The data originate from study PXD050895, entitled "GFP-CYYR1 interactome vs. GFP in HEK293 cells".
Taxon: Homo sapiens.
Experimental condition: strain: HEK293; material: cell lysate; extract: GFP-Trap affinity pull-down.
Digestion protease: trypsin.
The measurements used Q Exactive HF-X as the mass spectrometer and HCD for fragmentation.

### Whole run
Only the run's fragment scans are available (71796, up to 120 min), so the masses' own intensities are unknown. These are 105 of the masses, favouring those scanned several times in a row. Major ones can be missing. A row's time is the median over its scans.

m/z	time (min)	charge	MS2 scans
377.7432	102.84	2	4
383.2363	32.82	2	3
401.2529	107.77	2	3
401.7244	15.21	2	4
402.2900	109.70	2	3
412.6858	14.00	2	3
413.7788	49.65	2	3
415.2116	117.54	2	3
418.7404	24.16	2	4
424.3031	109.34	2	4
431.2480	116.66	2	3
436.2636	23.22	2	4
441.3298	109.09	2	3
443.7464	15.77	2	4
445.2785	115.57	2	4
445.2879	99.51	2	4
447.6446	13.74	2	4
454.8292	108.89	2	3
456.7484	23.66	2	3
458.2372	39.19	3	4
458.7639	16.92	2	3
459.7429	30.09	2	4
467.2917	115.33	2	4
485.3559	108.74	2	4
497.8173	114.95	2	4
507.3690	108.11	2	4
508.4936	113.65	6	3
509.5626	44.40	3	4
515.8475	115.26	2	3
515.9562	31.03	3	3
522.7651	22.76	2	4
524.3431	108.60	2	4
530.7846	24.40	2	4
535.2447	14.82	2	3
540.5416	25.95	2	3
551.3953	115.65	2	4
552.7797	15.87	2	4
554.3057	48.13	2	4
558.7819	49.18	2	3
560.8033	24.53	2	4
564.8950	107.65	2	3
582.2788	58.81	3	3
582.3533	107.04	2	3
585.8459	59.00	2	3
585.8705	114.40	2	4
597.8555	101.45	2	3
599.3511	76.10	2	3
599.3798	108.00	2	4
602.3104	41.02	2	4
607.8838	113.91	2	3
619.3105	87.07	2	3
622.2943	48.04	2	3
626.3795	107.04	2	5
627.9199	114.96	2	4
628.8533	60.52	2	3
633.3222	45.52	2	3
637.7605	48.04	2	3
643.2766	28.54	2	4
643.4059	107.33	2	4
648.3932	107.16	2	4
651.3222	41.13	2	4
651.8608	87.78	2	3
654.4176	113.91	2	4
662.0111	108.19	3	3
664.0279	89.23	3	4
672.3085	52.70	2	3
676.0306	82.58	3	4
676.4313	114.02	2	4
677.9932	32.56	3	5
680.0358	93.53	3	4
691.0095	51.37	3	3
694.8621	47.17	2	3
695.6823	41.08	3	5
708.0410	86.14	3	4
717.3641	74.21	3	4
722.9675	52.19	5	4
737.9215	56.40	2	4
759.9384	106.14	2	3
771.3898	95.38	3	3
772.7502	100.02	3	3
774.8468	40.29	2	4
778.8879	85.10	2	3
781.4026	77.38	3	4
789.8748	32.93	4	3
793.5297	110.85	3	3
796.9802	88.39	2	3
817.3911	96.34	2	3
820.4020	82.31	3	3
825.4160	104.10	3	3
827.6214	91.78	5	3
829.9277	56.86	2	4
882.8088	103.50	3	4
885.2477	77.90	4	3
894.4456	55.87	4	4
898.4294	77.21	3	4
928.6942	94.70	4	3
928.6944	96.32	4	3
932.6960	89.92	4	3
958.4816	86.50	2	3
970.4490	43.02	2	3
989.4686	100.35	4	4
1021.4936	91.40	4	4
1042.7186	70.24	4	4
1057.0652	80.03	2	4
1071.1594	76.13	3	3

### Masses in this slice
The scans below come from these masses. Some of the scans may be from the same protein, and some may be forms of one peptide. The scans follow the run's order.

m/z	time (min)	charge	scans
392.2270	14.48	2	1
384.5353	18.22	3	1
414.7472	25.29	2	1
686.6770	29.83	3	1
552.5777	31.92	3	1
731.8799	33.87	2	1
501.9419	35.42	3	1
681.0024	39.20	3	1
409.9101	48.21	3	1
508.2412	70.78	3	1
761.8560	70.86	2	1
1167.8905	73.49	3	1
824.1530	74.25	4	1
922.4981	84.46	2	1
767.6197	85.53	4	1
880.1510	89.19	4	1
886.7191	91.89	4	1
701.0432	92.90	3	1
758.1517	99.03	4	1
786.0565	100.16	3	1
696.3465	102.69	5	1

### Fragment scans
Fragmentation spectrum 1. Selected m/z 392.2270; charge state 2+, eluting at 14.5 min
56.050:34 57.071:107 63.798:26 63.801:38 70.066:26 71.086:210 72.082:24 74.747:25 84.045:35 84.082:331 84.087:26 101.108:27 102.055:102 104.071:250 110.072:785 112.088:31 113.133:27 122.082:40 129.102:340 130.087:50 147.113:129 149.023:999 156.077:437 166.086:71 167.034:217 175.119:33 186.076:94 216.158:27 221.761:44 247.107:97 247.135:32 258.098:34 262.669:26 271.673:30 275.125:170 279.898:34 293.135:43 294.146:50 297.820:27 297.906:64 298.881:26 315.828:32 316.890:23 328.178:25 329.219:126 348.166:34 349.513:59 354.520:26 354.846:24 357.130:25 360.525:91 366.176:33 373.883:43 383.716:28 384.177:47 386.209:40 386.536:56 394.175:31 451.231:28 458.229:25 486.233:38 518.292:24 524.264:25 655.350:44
Labelled peaks:
ion	m/z
imm(V)	72.082
imm(Q-17)	84.045
imm(K-17)	84.082
a1	101.108
imm(H)	110.072
y1-18	129.102
y1-17	130.087
y1	147.113
y6^2	328.178
prec-17^2	383.716
y5	518.292
y6	655.350
Likeliest peptide: KHQGVSK
Confidence: 0.90
Source protein: Anillin (ANLN, Q9NQW6)

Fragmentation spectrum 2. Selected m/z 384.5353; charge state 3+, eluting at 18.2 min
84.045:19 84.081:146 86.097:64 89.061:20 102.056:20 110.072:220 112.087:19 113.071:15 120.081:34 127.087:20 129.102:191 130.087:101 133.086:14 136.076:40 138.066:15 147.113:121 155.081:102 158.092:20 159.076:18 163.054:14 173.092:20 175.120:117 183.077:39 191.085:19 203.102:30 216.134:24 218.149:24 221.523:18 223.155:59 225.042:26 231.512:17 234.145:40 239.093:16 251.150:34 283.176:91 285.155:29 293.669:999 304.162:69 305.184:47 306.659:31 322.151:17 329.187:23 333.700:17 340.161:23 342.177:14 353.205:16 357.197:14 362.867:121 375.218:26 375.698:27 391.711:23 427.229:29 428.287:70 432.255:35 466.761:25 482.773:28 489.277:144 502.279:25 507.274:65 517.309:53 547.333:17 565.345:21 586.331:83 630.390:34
Labelled peaks: no assignments
Likeliest peptide: no peptide assigned

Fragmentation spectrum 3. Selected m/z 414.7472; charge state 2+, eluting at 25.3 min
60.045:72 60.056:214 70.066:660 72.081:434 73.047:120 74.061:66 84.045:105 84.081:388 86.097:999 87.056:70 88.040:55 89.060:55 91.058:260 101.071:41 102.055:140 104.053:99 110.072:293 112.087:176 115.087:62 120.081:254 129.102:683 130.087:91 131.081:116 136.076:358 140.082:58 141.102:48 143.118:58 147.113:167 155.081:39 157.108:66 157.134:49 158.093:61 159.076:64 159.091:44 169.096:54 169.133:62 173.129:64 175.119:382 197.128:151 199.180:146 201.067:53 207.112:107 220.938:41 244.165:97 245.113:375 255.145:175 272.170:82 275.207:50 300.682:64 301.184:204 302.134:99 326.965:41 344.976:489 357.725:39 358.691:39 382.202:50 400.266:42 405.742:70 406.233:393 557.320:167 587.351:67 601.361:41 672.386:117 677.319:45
Labelled peaks:
ion	m/z
imm(P)	70.066
imm(L/I)	86.097
imm(R-17)	112.087
y1-18	157.108
y1-17	158.093
y1	175.119
y2-17	255.145
y2	272.170
prec-18^2	405.742
prec-17^2	406.233
b5	557.320
y6	672.386
Likeliest peptide: RCLLAPR
Confidence: 0.95
Source protein: Negative regulator of P-body association (NBDY, A0A0U1RRE5)

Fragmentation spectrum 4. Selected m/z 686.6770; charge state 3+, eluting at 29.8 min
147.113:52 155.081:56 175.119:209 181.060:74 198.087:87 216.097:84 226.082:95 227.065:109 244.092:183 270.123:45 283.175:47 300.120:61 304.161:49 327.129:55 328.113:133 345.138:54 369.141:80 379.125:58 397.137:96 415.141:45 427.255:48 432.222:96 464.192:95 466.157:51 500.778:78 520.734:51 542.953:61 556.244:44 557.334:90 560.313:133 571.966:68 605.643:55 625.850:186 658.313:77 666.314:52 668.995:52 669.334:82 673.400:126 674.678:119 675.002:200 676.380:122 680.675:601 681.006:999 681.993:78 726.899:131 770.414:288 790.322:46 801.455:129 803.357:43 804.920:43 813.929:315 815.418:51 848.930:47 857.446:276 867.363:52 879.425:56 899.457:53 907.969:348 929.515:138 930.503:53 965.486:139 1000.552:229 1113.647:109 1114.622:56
Labelled peaks:
ion	m/z
y1	175.119
a2	216.097
b2-18	226.082
b2-17	227.065
b2	244.092
y2	304.161
b3-18	327.129
b3-17	328.113
b3	345.138
b4-17	415.141
y3	432.222
b9-18^2	464.192
y8^2	500.778
b10-18^2	520.734
y4	560.313
y15^3	571.966
y10^2	625.850
y5	673.400
y11^2	676.380
prec-18^3	680.675
prec-17^3	681.006
y12^2	726.899
y13^2	770.414
b8-18	790.322
y6	801.455
y14-18^2	804.920
y14^2	813.929
y15-17^2	848.930
y15^2	857.446
y16-17^2	899.457
y16^2	907.969
y7	929.515
y17^2	965.486
y8	1000.552
Likeliest peptide: QDTSSSTTHLAQQLKQER
Confidence: 0.99
Source protein: Anillin (ANLN, Q9NQW6)

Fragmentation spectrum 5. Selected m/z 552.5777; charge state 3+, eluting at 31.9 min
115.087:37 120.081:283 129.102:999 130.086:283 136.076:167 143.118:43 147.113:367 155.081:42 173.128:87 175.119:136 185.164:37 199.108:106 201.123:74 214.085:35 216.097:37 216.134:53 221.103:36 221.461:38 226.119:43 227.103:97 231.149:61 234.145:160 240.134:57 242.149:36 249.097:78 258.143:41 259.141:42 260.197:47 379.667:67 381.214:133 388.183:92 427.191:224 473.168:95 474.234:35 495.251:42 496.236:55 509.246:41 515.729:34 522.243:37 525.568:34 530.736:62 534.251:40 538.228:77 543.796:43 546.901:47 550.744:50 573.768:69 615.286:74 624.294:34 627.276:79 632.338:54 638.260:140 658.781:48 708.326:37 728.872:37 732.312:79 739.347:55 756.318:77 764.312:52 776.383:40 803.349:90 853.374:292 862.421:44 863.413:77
Labelled peaks:
ion	m/z
imm(F)	120.081
y1-18	129.102
y1-17	130.086
y1	147.113
internal PE-28	199.108
y2-18	216.134
internal PE	227.103
y2	234.145
b2-17	259.141
y3	381.214
y7^2	427.191
internal PEMD	473.168
b4-64	474.234
y4	496.236
b4	538.228
prec-17^3	546.901
y9-18^2	550.744
y5	627.276
b10^2	638.260
y12-64^2	732.312
b6-64	739.347
y6	756.318
y12^2	764.312
b6	803.349
y7	853.374
Likeliest peptide: KFM[Oxidation]DQHPEMDFSK
Confidence: 0.99
Source protein: Nuclear migration protein nudC (NUDC, Q9Y266)

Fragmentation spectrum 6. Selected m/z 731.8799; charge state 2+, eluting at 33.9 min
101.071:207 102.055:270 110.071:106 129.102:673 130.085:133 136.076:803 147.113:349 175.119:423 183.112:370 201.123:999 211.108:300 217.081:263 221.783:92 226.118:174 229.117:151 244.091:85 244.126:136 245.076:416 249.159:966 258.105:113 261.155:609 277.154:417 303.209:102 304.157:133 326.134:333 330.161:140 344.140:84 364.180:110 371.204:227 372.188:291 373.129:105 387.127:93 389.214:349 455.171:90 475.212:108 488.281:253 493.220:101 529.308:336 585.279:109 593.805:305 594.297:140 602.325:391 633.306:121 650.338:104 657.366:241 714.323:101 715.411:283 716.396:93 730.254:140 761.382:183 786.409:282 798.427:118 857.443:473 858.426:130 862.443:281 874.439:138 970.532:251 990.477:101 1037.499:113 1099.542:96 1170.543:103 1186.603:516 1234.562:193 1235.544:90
Labelled peaks:
ion	m/z
imm(Q)	101.071
imm(E)	102.055
y1-18	129.102
y1-17	130.085
imm(Y)	136.076
y1	147.113
a2	249.159
b2	277.154
y2	303.209
b3	364.180
b4-18	475.212
b4	493.220
y4	529.308
y10^2	593.805
y11^2	650.338
y5	657.366
y6	786.409
y7	857.443
y8	970.532
y10	1186.603
Likeliest peptide: YLSELAEQPERK
Confidence: 0.99
Source protein: Histone acetyltransferase KAT8 (KAT8, Q9H7Z6)
Looks chimeric with: EVDEQM[Oxidation]LNVQNK, charge 2, m/z 731.84; its peaks: b2 229.117, y2 261.155, y3 389.214, y4 488.281, y5 602.325, y6 715.411, y7 862.443, y10 1234.562

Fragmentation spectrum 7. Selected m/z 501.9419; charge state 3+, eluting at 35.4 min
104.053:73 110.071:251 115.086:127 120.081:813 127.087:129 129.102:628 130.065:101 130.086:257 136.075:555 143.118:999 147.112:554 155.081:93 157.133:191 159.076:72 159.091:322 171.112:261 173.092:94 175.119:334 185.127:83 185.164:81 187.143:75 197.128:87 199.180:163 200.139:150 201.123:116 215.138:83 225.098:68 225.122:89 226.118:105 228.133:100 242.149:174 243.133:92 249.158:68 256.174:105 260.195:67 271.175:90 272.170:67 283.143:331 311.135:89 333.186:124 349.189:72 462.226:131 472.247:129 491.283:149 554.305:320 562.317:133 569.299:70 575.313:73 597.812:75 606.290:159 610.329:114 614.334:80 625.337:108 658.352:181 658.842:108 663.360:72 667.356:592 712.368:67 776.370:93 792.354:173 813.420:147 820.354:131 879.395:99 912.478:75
Labelled peaks:
ion	m/z
y1-18	129.102
y1-17	130.086
a2	143.118
y1	147.112
b2	171.112
y5	491.283
y6	562.317
y12^2	610.329
y13-18^2	658.352
y13-17^2	658.842
y7	663.360
y13^2	667.356
Likeliest peptide: GLNSRLEATAASSVK
Confidence: 0.90
Source protein: Anillin (ANLN, Q9NQW6)

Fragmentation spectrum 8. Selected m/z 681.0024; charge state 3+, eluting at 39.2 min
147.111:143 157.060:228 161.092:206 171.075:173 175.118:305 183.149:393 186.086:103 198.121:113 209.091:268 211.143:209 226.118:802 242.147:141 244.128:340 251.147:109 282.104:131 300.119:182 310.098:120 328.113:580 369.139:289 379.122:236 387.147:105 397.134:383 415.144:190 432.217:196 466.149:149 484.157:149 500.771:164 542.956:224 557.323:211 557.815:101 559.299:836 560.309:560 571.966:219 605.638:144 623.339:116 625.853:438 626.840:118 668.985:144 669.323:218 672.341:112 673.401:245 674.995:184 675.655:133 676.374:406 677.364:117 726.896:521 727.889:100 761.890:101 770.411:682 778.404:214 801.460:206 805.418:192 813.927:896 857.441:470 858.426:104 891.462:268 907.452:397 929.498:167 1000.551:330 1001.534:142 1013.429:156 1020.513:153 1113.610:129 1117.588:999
Against scan 4, the neutral mass is about 17.02 Da lighter. Recurring here: that scan's y8^2, y10^2, y11^2, y12^2, y13^2, y14^2, y15^2 and y15^3. Moved by the same mass: that scan's b3 to 328.113.
Labelled peaks:
ion	m/z
y1	175.118
internal QL	242.147
internal HL	251.147
a3	300.119
b3-18	310.098
b3	328.113
a4	387.147
b4-18	397.134
b4	415.144
y3	432.217
y8^2	500.771
y9^2	557.323
y4	560.309
y15^3	571.966
y10^2	625.853
y5	673.401
prec-18^3	674.995
y11^2	676.374
y12^2	726.896
y13-17^2	761.890
y13^2	770.411
y6	801.460
y14-17^2	805.418
y14^2	813.927
y15^2	857.441
y8	1000.551
Likeliest peptide: [Gln->pyro-Glu]-QDTSSSTTHLAQQLKQER
Confidence: 0.99
Source protein: Anillin (ANLN, Q9NQW6)

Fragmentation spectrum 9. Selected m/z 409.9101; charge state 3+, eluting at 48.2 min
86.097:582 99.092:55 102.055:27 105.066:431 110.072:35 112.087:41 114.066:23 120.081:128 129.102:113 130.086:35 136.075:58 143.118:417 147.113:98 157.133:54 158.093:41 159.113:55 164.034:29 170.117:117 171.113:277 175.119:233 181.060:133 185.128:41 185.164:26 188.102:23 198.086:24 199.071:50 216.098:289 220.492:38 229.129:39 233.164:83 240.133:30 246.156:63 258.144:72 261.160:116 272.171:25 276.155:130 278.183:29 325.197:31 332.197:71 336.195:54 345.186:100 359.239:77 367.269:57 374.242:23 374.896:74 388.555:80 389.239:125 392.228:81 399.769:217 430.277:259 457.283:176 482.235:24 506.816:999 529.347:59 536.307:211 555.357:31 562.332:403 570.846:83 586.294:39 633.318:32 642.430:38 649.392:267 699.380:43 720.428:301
Labelled peaks:
ion	m/z
imm(L/I)	86.097
imm(R-17)	112.087
internal AL-28	157.133
y1-17	158.093
y1	175.119
internal AL	185.128
a2	188.102
b2-18	198.086
b2-17	199.071
b2	216.098
y2-17	229.129
y2	246.156
y3	359.239
y7^2	399.769
y4	430.277
y8^2	457.283
y9^2	506.816
y5	529.347
y10-17^2	562.332
y10^2	570.846
b5	586.294
y6	642.430
b6	699.380
Likeliest peptide: SQVDRLVALAR
Confidence: 0.99
Source protein: Isochorismatase domain-containing protein 2 (ISOC2, Q96AB3)
Looks chimeric with: VAIFIEK, charge 2, m/z 410.25; its peaks: y1 147.113, b2 171.113, y2 276.155, y3 389.239, y4 536.307, y5 649.392, y6 720.428

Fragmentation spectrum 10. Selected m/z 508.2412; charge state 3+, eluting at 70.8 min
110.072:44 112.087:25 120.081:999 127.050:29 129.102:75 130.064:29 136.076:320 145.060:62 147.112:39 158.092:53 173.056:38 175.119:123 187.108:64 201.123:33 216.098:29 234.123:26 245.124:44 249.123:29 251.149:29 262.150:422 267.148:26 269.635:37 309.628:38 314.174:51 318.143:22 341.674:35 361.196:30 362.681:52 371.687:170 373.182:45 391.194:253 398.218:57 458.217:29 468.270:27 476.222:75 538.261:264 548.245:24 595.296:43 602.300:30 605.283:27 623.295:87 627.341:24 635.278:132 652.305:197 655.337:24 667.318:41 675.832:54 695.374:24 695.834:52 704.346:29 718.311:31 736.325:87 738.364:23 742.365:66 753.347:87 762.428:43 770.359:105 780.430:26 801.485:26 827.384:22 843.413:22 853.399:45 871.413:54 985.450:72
Labelled peaks:
ion	m/z
imm(R-17)	112.087
imm(F)	120.081
a2	145.060
y1-17	158.092
b2	173.056
y1	175.119
internal TN	216.098
y2-17	245.124
internal FT	249.123
y2	262.150
y4^2	269.635
y5-17^2	318.143
internal GFR	361.196
y3-18	373.182
y3	391.194
b4-18	458.217
b4	476.222
y4	538.261
a5	595.296
y9^2	602.300
b5-18	605.283
b5	623.295
y5-17	635.278
y5	652.305
y10-17^2	667.318
y10^2	675.832
y11-17^2	695.834
y11^2	704.346
y6-17	736.325
a6	742.365
y6	753.347
b6	770.359
a7	843.413
b7-18	853.399
b7	871.413
b8	985.450
Likeliest peptide: DGFRFFTNFESR
Confidence: 0.99
Source protein: Pyridoxine-5'-phosphate oxidase (PNPO, Q9NVS9)

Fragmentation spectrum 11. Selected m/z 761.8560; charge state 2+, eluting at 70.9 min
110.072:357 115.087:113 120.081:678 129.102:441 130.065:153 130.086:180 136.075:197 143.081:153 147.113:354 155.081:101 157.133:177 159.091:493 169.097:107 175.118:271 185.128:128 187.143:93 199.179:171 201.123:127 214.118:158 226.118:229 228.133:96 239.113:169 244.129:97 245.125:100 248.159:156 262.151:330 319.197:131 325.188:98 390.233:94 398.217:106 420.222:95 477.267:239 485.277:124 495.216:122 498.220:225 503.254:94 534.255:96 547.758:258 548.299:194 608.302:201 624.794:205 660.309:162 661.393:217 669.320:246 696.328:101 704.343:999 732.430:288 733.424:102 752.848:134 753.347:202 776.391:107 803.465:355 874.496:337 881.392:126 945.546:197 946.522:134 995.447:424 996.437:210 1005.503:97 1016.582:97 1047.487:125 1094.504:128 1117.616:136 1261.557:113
The same neutral mass as scan 10, in a different charge state and at about the same time. The peaks in common include scan 10's y1, y2, y6 and y11^2.
Labelled peaks:
ion	m/z
imm(F)	120.081
y1	175.118
y2-17	245.125
y2	262.151
y11^2	704.343
prec-18^2	752.848
y6	753.347
y8	1047.487
b10	1261.557
Likeliest peptide: DGFRFFTNFESR
Confidence: 0.90
Source protein: Pyridoxine-5'-phosphate oxidase (PNPO, Q9NVS9)

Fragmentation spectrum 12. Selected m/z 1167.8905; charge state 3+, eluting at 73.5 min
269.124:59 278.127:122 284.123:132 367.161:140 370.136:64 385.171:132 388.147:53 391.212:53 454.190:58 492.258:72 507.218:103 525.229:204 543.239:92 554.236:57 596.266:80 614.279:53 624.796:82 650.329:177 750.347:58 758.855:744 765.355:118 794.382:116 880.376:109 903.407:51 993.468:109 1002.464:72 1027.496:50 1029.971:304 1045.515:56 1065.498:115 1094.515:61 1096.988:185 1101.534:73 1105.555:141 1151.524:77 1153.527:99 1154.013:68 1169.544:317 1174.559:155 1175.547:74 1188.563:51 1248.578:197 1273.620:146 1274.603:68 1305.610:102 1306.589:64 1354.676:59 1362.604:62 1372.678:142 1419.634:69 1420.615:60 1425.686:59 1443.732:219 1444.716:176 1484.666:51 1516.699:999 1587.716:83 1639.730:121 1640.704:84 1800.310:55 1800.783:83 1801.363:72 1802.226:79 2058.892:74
Labelled peaks:
ion	m/z
internal PGGG	269.124
y2	278.127
internal PEG	284.123
internal PEGT	385.171
y3	391.212
y4	492.258
internal PEGTSA	543.239
y12^2	624.796
y6	650.329
y16-17^2	750.347
y16^2	758.855
y7	765.355
y17^2	794.382
y8	880.376
y9	993.468
b12-18	1027.496
y22^2	1029.971
b12	1045.515
y23^2	1065.498
y10	1094.515
y11	1151.524
b13	1174.559
y12	1248.578
b14	1273.620
y13	1305.610
b15-18	1354.676
b15	1372.678
y15	1419.634
b16	1443.732
y16	1516.699
y17	1587.716
Likeliest peptide: LASPSGSTSSGLEVVAPEGTSAPGGGPGTLDDSATICR
Confidence: 0.99
Source protein: Transcription intermediary factor 1-beta (TRIM28, Q13263)

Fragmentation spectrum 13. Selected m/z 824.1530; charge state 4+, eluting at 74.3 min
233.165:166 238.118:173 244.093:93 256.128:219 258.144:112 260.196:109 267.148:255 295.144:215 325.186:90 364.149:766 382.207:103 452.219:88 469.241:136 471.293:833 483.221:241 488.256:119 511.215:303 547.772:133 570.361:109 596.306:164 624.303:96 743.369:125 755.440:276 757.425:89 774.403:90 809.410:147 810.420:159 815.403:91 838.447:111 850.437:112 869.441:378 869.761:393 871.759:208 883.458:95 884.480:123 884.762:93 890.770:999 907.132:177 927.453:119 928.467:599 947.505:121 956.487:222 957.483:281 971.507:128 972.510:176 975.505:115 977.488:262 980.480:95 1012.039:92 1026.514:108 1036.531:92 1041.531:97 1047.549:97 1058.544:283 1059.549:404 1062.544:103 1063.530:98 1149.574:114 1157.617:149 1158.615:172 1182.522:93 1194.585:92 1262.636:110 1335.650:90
Labelled peaks:
ion	m/z
internal GGE	244.093
y2-17	258.144
b3	364.149
a4	483.221
y8^2	488.256
b4	511.215
y10-18^2	596.306
b5	624.303
y7	838.447
y23^3	871.759
y15^2	883.458
y24^3	890.770
y25^3	928.467
y16^2	947.505
y8	975.505
y26^3	977.488
y17^2	1012.039
y27^3	1026.514
y18^2	1047.549
y9	1062.544
y20^2	1149.574
y24^2	1335.650
Likeliest peptide: TDFFIGGEEGM[Oxidation]AEKLITQTFSHHNQLAQK
Confidence: 0.90
Source protein: Nuclear migration protein nudC (NUDC, Q9Y266)

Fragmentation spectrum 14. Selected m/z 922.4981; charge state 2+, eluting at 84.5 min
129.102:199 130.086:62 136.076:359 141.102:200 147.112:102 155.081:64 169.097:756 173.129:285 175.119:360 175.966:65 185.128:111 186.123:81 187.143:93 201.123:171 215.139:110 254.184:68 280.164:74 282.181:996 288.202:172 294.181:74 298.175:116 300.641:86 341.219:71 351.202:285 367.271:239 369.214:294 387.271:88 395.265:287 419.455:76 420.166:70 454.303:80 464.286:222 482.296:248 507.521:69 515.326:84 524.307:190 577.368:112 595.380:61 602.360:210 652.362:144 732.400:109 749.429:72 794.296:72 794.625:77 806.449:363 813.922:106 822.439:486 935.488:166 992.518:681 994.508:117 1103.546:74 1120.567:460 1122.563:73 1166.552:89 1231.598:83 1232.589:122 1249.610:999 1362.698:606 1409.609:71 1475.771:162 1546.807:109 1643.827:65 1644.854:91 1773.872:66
Labelled peaks:
ion	m/z
internal PA-28	141.102
internal PA	169.097
a2	173.129
y1	175.119
internal AL	185.128
b2	201.123
b3-18	280.164
internal LPA	282.181
y2	288.202
b3	298.175
a4	341.219
b4-18	351.202
b4	369.214
y3	387.271
internal LPAL	395.265
a5	454.303
b5-18	464.286
b5	482.296
y4	515.326
internal PALIE	524.307
b6-18	577.368
b6	595.380
y5	602.360
internal PALIEQ	652.362
y6-17	732.400
y6	749.429
y7	806.449
y15-17^2	813.922
y15^2	822.439
y8	935.488
y9	992.518
y10-17	1103.546
y10	1120.567
y11-18	1231.598
y11-17	1232.589
y11	1249.610
y12	1362.698
y13	1475.771
y14	1546.807
Likeliest peptide: SLPALIEQGEGFSQVLR
Confidence: 0.99
Source protein: Kinetochore-associated protein NSL1 homolog (NSL1, Q96IY1)

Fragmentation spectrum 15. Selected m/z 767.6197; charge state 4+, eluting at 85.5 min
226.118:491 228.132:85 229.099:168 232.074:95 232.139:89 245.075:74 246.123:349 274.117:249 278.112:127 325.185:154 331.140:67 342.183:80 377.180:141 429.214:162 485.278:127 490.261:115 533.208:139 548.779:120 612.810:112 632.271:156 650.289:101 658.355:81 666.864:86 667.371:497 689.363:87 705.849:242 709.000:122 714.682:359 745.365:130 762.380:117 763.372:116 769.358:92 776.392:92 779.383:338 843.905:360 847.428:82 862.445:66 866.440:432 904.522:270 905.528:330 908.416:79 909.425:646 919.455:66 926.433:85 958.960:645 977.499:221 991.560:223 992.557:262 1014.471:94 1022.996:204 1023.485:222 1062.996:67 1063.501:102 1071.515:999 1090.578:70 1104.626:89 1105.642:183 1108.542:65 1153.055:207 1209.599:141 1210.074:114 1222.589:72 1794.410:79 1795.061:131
Labelled peaks:
ion	m/z
internal PQ	226.118
internal QV	228.132
a2	246.123
b2	274.117
internal GGY	278.112
internal PQV	325.185
b3	331.140
internal GGYV	377.180
internal TNRL	485.278
b5-18	533.208
y9^2	548.779
y10^2	612.810
b6-18	632.271
b6	650.289
y11^2	705.849
y17^3	714.682
b7-18	745.365
b7	763.372
y12^2	779.383
y13^2	843.905
b8-18	908.416
y14^2	909.425
b8	926.433
y15^2	958.960
y16-17^2	1014.471
y16^2	1022.996
b9	1023.485
y17-17^2	1062.996
y17-17^2 isotope	1063.501
y17^2	1071.515
y18^2	1153.055
y19^2	1209.599
Likeliest peptide: SWGGYVLYPQVMEFWQGQTNRLHDR
Confidence: 0.99
Source protein: Pyridoxine-5'-phosphate oxidase (PNPO, Q9NVS9)

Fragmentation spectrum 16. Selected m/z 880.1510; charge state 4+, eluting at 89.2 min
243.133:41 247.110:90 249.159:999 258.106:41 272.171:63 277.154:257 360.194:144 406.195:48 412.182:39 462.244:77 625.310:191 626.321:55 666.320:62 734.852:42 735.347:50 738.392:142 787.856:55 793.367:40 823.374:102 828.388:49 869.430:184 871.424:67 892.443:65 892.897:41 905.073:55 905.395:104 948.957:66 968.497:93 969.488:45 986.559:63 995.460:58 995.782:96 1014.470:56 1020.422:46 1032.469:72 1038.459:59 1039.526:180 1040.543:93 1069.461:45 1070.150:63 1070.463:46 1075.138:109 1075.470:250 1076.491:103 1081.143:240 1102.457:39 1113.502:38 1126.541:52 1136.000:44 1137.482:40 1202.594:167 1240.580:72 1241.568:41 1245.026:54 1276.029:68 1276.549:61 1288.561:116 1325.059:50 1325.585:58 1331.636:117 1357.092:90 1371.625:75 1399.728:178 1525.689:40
Labelled peaks:
ion	m/z
internal IE	243.133
a2	249.159
internal EQ	258.106
b2	277.154
b3	406.195
y3	462.244
y4	625.310
y10^2	666.320
y11^2	734.852
y5	738.392
y6	869.430
y22^3	905.073
y15^2	948.957
y7	968.497
y25^3	995.460
y16^2	1014.470
y8	1039.526
y17-17^2	1070.463
y27^3	1081.143
y18^2	1136.000
y9	1202.594
y20^2	1245.026
y21^2	1288.561
b23^2	1325.059
y10	1331.636
y22^2	1357.092
Likeliest peptide: YIEQATVHSSMNEMLEEGHEYAVMLYTWR
Confidence: 0.99
Source protein: Cytoplasmic FMR1-interacting protein 2 (CYFIP2, Q96F07)

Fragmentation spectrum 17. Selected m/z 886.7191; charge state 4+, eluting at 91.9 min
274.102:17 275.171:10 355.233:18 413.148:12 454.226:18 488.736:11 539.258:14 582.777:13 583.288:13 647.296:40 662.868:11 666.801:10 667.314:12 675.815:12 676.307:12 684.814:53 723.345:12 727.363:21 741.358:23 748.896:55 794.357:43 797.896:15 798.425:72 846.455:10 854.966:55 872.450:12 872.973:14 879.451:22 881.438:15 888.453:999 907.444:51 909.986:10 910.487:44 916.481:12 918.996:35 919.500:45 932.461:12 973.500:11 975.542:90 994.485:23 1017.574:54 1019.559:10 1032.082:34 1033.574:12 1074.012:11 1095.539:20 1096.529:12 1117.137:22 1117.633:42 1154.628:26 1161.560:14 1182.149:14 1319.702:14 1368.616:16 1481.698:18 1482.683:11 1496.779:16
Labelled peaks:
ion	m/z
internal SEG	274.102
y2	275.171
internal ILQ	355.233
b8^2	454.226
b9-18^2	488.736
b10-18^2	539.258
b11-18^2	582.777
b6	647.296
y11^2	662.868
b13-18^2	675.815
b13-17^2	676.307
b13^2	684.814
b14^2	741.358
y13^2	748.896
b7	794.357
b15^2	797.896
y14^2	798.425
y15-17^2	846.455
y15^2	854.966
a8	879.451
b8	907.444
y16-18^2	909.986
y16-17^2	910.487
y16^2	918.996
y16^2 isotope	919.500
y17^2	975.542
b9	994.485
y8	1017.574
y18^2	1032.082
y20^2	1117.137
y20^2 isotope	1117.633
y9	1154.628
b13	1368.616
b14	1481.698
y13	1496.779
Likeliest peptide: M[Oxidation]RQSGAFLSTSEGLILQLVGDAVHPQFKEIQK
Confidence: 0.99
Source protein: Isochorismatase domain-containing protein 2 (ISOC2, Q96AB3)

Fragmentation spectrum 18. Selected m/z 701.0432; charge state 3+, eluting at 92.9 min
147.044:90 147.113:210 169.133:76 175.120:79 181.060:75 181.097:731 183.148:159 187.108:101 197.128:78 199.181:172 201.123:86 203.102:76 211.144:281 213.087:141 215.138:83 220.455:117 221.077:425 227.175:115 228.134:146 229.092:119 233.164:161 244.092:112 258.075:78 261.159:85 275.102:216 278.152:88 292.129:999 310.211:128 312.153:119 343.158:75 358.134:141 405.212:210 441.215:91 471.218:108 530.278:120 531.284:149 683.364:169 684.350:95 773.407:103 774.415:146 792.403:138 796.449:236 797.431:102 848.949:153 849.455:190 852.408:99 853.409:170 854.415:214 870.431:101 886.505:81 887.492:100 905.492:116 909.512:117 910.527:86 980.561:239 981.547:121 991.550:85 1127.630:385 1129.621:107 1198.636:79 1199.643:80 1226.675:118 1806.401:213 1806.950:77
Labelled peaks:
ion	m/z
y1	147.113
b2-17	275.102
y2	278.152
b2	292.129
internal NEV	343.158
internal NNE	358.134
b3	405.212
y3	441.215
internal LNNE	471.218
y5	683.364
y13^2	792.403
y6	796.449
y14^2	848.949
y14^2 isotope	849.455
y15^2	905.492
y7	909.512
y8	980.561
y9	1127.630
y10	1226.675
b15-17	1806.950
Likeliest peptide: YQILNNEVFAILNKYMK
Confidence: 0.99
Source protein: Cytoplasmic FMR1-interacting protein 2 (CYFIP2, Q96F07)

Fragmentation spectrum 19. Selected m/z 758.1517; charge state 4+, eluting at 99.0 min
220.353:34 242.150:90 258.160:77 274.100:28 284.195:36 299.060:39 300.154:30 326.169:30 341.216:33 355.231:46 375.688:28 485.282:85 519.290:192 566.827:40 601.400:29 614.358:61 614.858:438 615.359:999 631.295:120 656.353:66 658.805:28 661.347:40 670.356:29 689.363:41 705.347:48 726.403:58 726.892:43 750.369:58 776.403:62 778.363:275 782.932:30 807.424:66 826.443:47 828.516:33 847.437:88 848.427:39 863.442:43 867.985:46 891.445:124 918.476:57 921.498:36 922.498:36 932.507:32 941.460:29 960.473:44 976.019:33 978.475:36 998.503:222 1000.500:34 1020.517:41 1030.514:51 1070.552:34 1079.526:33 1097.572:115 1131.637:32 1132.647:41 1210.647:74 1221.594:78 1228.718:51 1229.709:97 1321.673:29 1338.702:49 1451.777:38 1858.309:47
Labelled peaks:
ion	m/z
internal SEG	274.100
internal GLI	284.195
internal EGL	300.154
internal QLV	341.216
internal ILQ	355.231
y4	519.290
b6	631.295
y5	656.353
y12-17^2	661.347
y13^2	726.403
a7	750.369
b7	778.363
y14^2	782.932
y7	826.443
y16^2	867.985
b8	891.445
y17^2	932.507
y8	941.460
b9-18	960.473
y18^2	976.019
b9	978.475
y9	998.503
b10	1079.526
y10	1097.572
y11	1210.647
y12-17	1321.673
y12	1338.702
y13	1451.777
Likeliest peptide: MRQSGAFLSTSEGLILQLVGDAVHPQFK
Confidence: 0.99
Source protein: Isochorismatase domain-containing protein 2 (ISOC2, Q96AB3)

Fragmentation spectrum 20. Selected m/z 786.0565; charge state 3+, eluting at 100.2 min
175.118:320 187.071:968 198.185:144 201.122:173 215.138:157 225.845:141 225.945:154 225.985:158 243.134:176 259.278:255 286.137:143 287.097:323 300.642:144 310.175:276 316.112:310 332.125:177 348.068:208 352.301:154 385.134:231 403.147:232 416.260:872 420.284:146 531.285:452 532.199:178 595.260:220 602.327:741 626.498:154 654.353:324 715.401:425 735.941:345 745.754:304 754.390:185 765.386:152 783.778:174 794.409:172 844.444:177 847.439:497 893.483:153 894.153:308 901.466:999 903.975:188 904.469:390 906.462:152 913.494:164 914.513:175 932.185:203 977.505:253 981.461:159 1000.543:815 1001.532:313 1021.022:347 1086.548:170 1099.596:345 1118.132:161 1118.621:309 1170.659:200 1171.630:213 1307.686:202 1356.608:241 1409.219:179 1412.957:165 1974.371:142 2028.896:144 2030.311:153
Labelled peaks:
ion	m/z
y1	175.118
b2	187.071
internal EI-28	215.138
internal EI	243.134
internal VGE	286.137
b3	316.112
b4-18	385.134
b4	403.147
y4	416.260
y5	531.285
b5-18	532.199
y6	602.327
y13^2	654.353
y7	715.401
y15^2	754.390
y8	844.444
y16^2	847.439
y9	901.466
y17^2	903.975
y17^2 isotope	904.469
y18^2	977.505
y10	1000.543
y19^2	1021.022
y11	1099.596
y12	1170.659
y13	1307.686
b12	1356.608
Likeliest peptide: DAESFLWAEHAVVGEIADGLAR
Confidence: 0.99
Source protein: Protein-lysine N-methyltransferase SMYD4 (SMYD4, Q8IYR2)

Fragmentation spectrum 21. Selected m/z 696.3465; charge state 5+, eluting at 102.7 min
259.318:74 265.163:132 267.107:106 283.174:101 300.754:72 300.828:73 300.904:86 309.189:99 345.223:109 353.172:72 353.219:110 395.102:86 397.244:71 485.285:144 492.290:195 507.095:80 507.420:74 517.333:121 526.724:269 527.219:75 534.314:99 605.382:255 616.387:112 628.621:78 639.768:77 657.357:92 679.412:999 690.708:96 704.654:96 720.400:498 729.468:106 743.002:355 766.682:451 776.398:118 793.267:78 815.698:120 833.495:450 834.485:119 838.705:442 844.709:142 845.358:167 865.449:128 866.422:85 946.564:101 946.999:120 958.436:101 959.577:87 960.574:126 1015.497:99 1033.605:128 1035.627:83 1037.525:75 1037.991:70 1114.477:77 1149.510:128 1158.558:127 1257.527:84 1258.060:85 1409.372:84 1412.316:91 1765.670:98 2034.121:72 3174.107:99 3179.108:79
Labelled peaks:
ion	m/z
b2	267.107
y3	345.223
y4	492.290
b10^2	526.724
y5	605.382
b18^3	628.621
b12^2	639.768
b20^3	704.654
y6	720.400
b21^3	743.002
b22^3	766.682
b23^3	815.698
y7	833.495
b24^3	844.709
y8	946.564
b27^3	958.436
y9	1033.605
b11	1149.510
b24-17^2	1258.060
Likeliest peptide: HEADSSPRGDPESPRPPALDDAFSILDLFLGR
Confidence: 0.90
Source protein: HCLS1-associated protein X-1 (HAX1, O00165)

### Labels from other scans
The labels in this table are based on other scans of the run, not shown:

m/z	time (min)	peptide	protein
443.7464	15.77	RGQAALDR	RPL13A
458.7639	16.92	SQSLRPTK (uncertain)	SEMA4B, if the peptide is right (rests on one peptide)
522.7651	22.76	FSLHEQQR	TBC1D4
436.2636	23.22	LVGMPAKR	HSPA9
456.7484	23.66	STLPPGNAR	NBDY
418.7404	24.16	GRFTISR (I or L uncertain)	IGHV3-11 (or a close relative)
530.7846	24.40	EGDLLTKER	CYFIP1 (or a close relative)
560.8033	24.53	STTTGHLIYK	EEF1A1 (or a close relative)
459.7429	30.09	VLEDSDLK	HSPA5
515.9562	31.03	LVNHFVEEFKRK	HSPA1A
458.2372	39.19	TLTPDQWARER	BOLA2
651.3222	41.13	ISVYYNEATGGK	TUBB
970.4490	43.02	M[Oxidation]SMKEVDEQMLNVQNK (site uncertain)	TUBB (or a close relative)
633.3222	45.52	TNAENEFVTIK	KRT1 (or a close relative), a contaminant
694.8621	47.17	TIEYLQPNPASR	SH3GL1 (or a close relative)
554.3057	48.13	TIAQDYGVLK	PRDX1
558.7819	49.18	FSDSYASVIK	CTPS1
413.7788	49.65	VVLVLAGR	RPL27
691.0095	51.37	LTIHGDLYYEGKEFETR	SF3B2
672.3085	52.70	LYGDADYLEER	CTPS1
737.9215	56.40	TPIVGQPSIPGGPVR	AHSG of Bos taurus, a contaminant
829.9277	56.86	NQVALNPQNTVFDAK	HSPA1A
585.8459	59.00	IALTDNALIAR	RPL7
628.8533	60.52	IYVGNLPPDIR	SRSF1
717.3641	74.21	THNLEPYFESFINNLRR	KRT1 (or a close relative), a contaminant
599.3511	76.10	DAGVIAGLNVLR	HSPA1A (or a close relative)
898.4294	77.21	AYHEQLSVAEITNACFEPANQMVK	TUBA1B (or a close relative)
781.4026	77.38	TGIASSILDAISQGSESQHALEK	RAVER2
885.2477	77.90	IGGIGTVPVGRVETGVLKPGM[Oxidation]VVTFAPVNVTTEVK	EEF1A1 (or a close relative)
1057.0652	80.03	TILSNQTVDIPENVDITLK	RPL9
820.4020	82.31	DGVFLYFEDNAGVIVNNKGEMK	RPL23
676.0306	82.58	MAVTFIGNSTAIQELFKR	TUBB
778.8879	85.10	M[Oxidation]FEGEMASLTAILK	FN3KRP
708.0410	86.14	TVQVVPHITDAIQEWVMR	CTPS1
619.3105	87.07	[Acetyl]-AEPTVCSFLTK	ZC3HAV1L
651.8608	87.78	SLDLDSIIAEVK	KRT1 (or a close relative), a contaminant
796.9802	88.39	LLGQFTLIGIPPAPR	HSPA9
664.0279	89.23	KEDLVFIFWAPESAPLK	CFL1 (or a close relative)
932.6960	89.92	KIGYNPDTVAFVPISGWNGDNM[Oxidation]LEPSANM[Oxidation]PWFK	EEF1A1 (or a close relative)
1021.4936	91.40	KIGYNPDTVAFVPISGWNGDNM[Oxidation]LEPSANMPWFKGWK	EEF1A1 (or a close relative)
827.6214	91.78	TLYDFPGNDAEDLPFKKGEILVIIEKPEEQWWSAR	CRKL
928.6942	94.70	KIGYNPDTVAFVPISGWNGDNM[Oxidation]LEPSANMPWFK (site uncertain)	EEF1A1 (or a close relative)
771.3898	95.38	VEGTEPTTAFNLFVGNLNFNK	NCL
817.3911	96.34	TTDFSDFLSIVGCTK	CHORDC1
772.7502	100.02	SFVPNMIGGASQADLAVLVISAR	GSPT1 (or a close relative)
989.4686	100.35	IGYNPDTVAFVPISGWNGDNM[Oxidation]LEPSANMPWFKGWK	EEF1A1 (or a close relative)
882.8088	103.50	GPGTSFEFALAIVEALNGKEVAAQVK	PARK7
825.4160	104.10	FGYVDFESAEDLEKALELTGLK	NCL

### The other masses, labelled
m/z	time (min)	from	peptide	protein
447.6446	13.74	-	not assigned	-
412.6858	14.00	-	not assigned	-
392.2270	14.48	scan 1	KHQGVSK	ANLN
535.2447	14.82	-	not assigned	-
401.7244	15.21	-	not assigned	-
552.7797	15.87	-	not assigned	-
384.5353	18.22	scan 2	not assigned	-
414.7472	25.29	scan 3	RCLLAPR	NBDY
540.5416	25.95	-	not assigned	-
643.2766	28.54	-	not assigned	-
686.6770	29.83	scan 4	QDTSSSTTHLAQQLKQER	ANLN
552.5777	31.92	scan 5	KFM[Oxidation]DQHPEMDFSK	NUDC
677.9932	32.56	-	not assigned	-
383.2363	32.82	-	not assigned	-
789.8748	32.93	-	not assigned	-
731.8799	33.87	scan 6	YLSELAEQPERK	KAT8
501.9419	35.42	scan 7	GLNSRLEATAASSVK	ANLN
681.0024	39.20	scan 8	[Gln->pyro-Glu]-QDTSSSTTHLAQQLKQER	ANLN
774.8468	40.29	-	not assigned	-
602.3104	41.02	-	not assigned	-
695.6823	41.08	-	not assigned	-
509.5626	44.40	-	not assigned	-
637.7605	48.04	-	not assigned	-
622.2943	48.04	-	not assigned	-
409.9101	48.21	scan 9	SQVDRLVALAR	ISOC2
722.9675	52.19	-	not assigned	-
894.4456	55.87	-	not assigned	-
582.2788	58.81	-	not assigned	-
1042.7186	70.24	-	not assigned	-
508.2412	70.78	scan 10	DGFRFFTNFESR	PNPO
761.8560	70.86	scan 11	DGFRFFTNFESR	PNPO
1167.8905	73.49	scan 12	LASPSGSTSSGLEVVAPEGTSAPGGGPGTLDDSATICR	TRIM28
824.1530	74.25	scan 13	TDFFIGGEEGM[Oxidation]AEKLITQTFSHHNQLAQK	NUDC
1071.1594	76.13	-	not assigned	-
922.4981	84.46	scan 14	SLPALIEQGEGFSQVLR	NSL1
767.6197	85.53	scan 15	SWGGYVLYPQVMEFWQGQTNRLHDR	PNPO
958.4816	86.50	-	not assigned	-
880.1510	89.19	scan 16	YIEQATVHSSMNEMLEEGHEYAVMLYTWR	CYFIP2
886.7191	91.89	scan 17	M[Oxidation]RQSGAFLSTSEGLILQLVGDAVHPQFKEIQK	ISOC2
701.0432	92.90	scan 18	YQILNNEVFAILNKYMK	CYFIP2
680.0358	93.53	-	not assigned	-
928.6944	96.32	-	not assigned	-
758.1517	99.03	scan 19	MRQSGAFLSTSEGLILQLVGDAVHPQFK	ISOC2
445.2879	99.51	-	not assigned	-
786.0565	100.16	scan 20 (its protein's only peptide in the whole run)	DAESFLWAEHAVVGEIADGLAR	SMYD4 (rests on one peptide)
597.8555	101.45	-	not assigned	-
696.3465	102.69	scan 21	HEADSSPRGDPESPRPPALDDAFSILDLFLGR	HAX1
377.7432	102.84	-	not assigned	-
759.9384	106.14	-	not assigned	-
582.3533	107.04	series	likely an ethoxylated polymer, one of a series with steps of C2H4O	-
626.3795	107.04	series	likely an ethoxylated polymer, one of a series with steps of C2H4O	-
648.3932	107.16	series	likely an ethoxylated polymer, one of a series with steps of C2H4O	-
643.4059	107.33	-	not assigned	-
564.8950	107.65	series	likely an ethoxylated polymer, one of a series with steps of C2H4O	-
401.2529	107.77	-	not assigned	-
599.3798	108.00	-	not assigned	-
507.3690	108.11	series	likely an ethoxylated polymer, one of a series with steps of C2H4O	-
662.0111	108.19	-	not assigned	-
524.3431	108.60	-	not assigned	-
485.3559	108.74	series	likely an ethoxylated polymer, one of a series with steps of C2H4O	-
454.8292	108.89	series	likely an ethoxylated polymer, one of a series with steps of C2H4O	-
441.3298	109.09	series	likely an ethoxylated polymer, one of a series with steps of C2H4O	-
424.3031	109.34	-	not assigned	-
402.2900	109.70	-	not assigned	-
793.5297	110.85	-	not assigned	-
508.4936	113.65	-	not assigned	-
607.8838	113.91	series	likely an ethoxylated polymer, one of a series with steps of C2H4O	-
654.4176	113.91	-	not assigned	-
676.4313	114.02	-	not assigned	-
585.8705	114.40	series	likely an ethoxylated polymer, one of a series with steps of C2H4O	-
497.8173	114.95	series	likely an ethoxylated polymer, one of a series with steps of C2H4O	-
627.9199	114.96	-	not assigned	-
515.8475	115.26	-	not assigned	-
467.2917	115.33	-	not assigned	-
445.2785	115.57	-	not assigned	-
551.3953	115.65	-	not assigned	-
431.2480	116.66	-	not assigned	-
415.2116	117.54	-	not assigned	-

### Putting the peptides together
- Scans 1, 4, 7 and 8: 3 peptides of Anillin (ANLN, Q9NQW6). These scans cover residues 129-143, 414-431 and 476-482 of its 1124 residues.
- Scans 5 and 13: 2 peptides of Nuclear migration protein nudC (NUDC, Q9Y266). These scans cover residues 40-68 and 315-327 of its 331 residues.
- Scans 9, 17 and 19: 3 peptides of Isochorismatase domain-containing protein 2 (ISOC2, Q96AB3). These scans cover residues 140-182 of its 205 residues.
- Scans 10, 11 and 15: 2 peptides of Pyridoxine-5'-phosphate oxidase (PNPO, Q9NVS9). These scans cover residues 105-116 and 205-229 of its 261 residues.
- Scans 16 and 18: 2 peptides of Cytoplasmic FMR1-interacting protein 2 (CYFIP2, Q96F07). These scans cover residues 59-87 and 1235-1251 of its 1278 residues.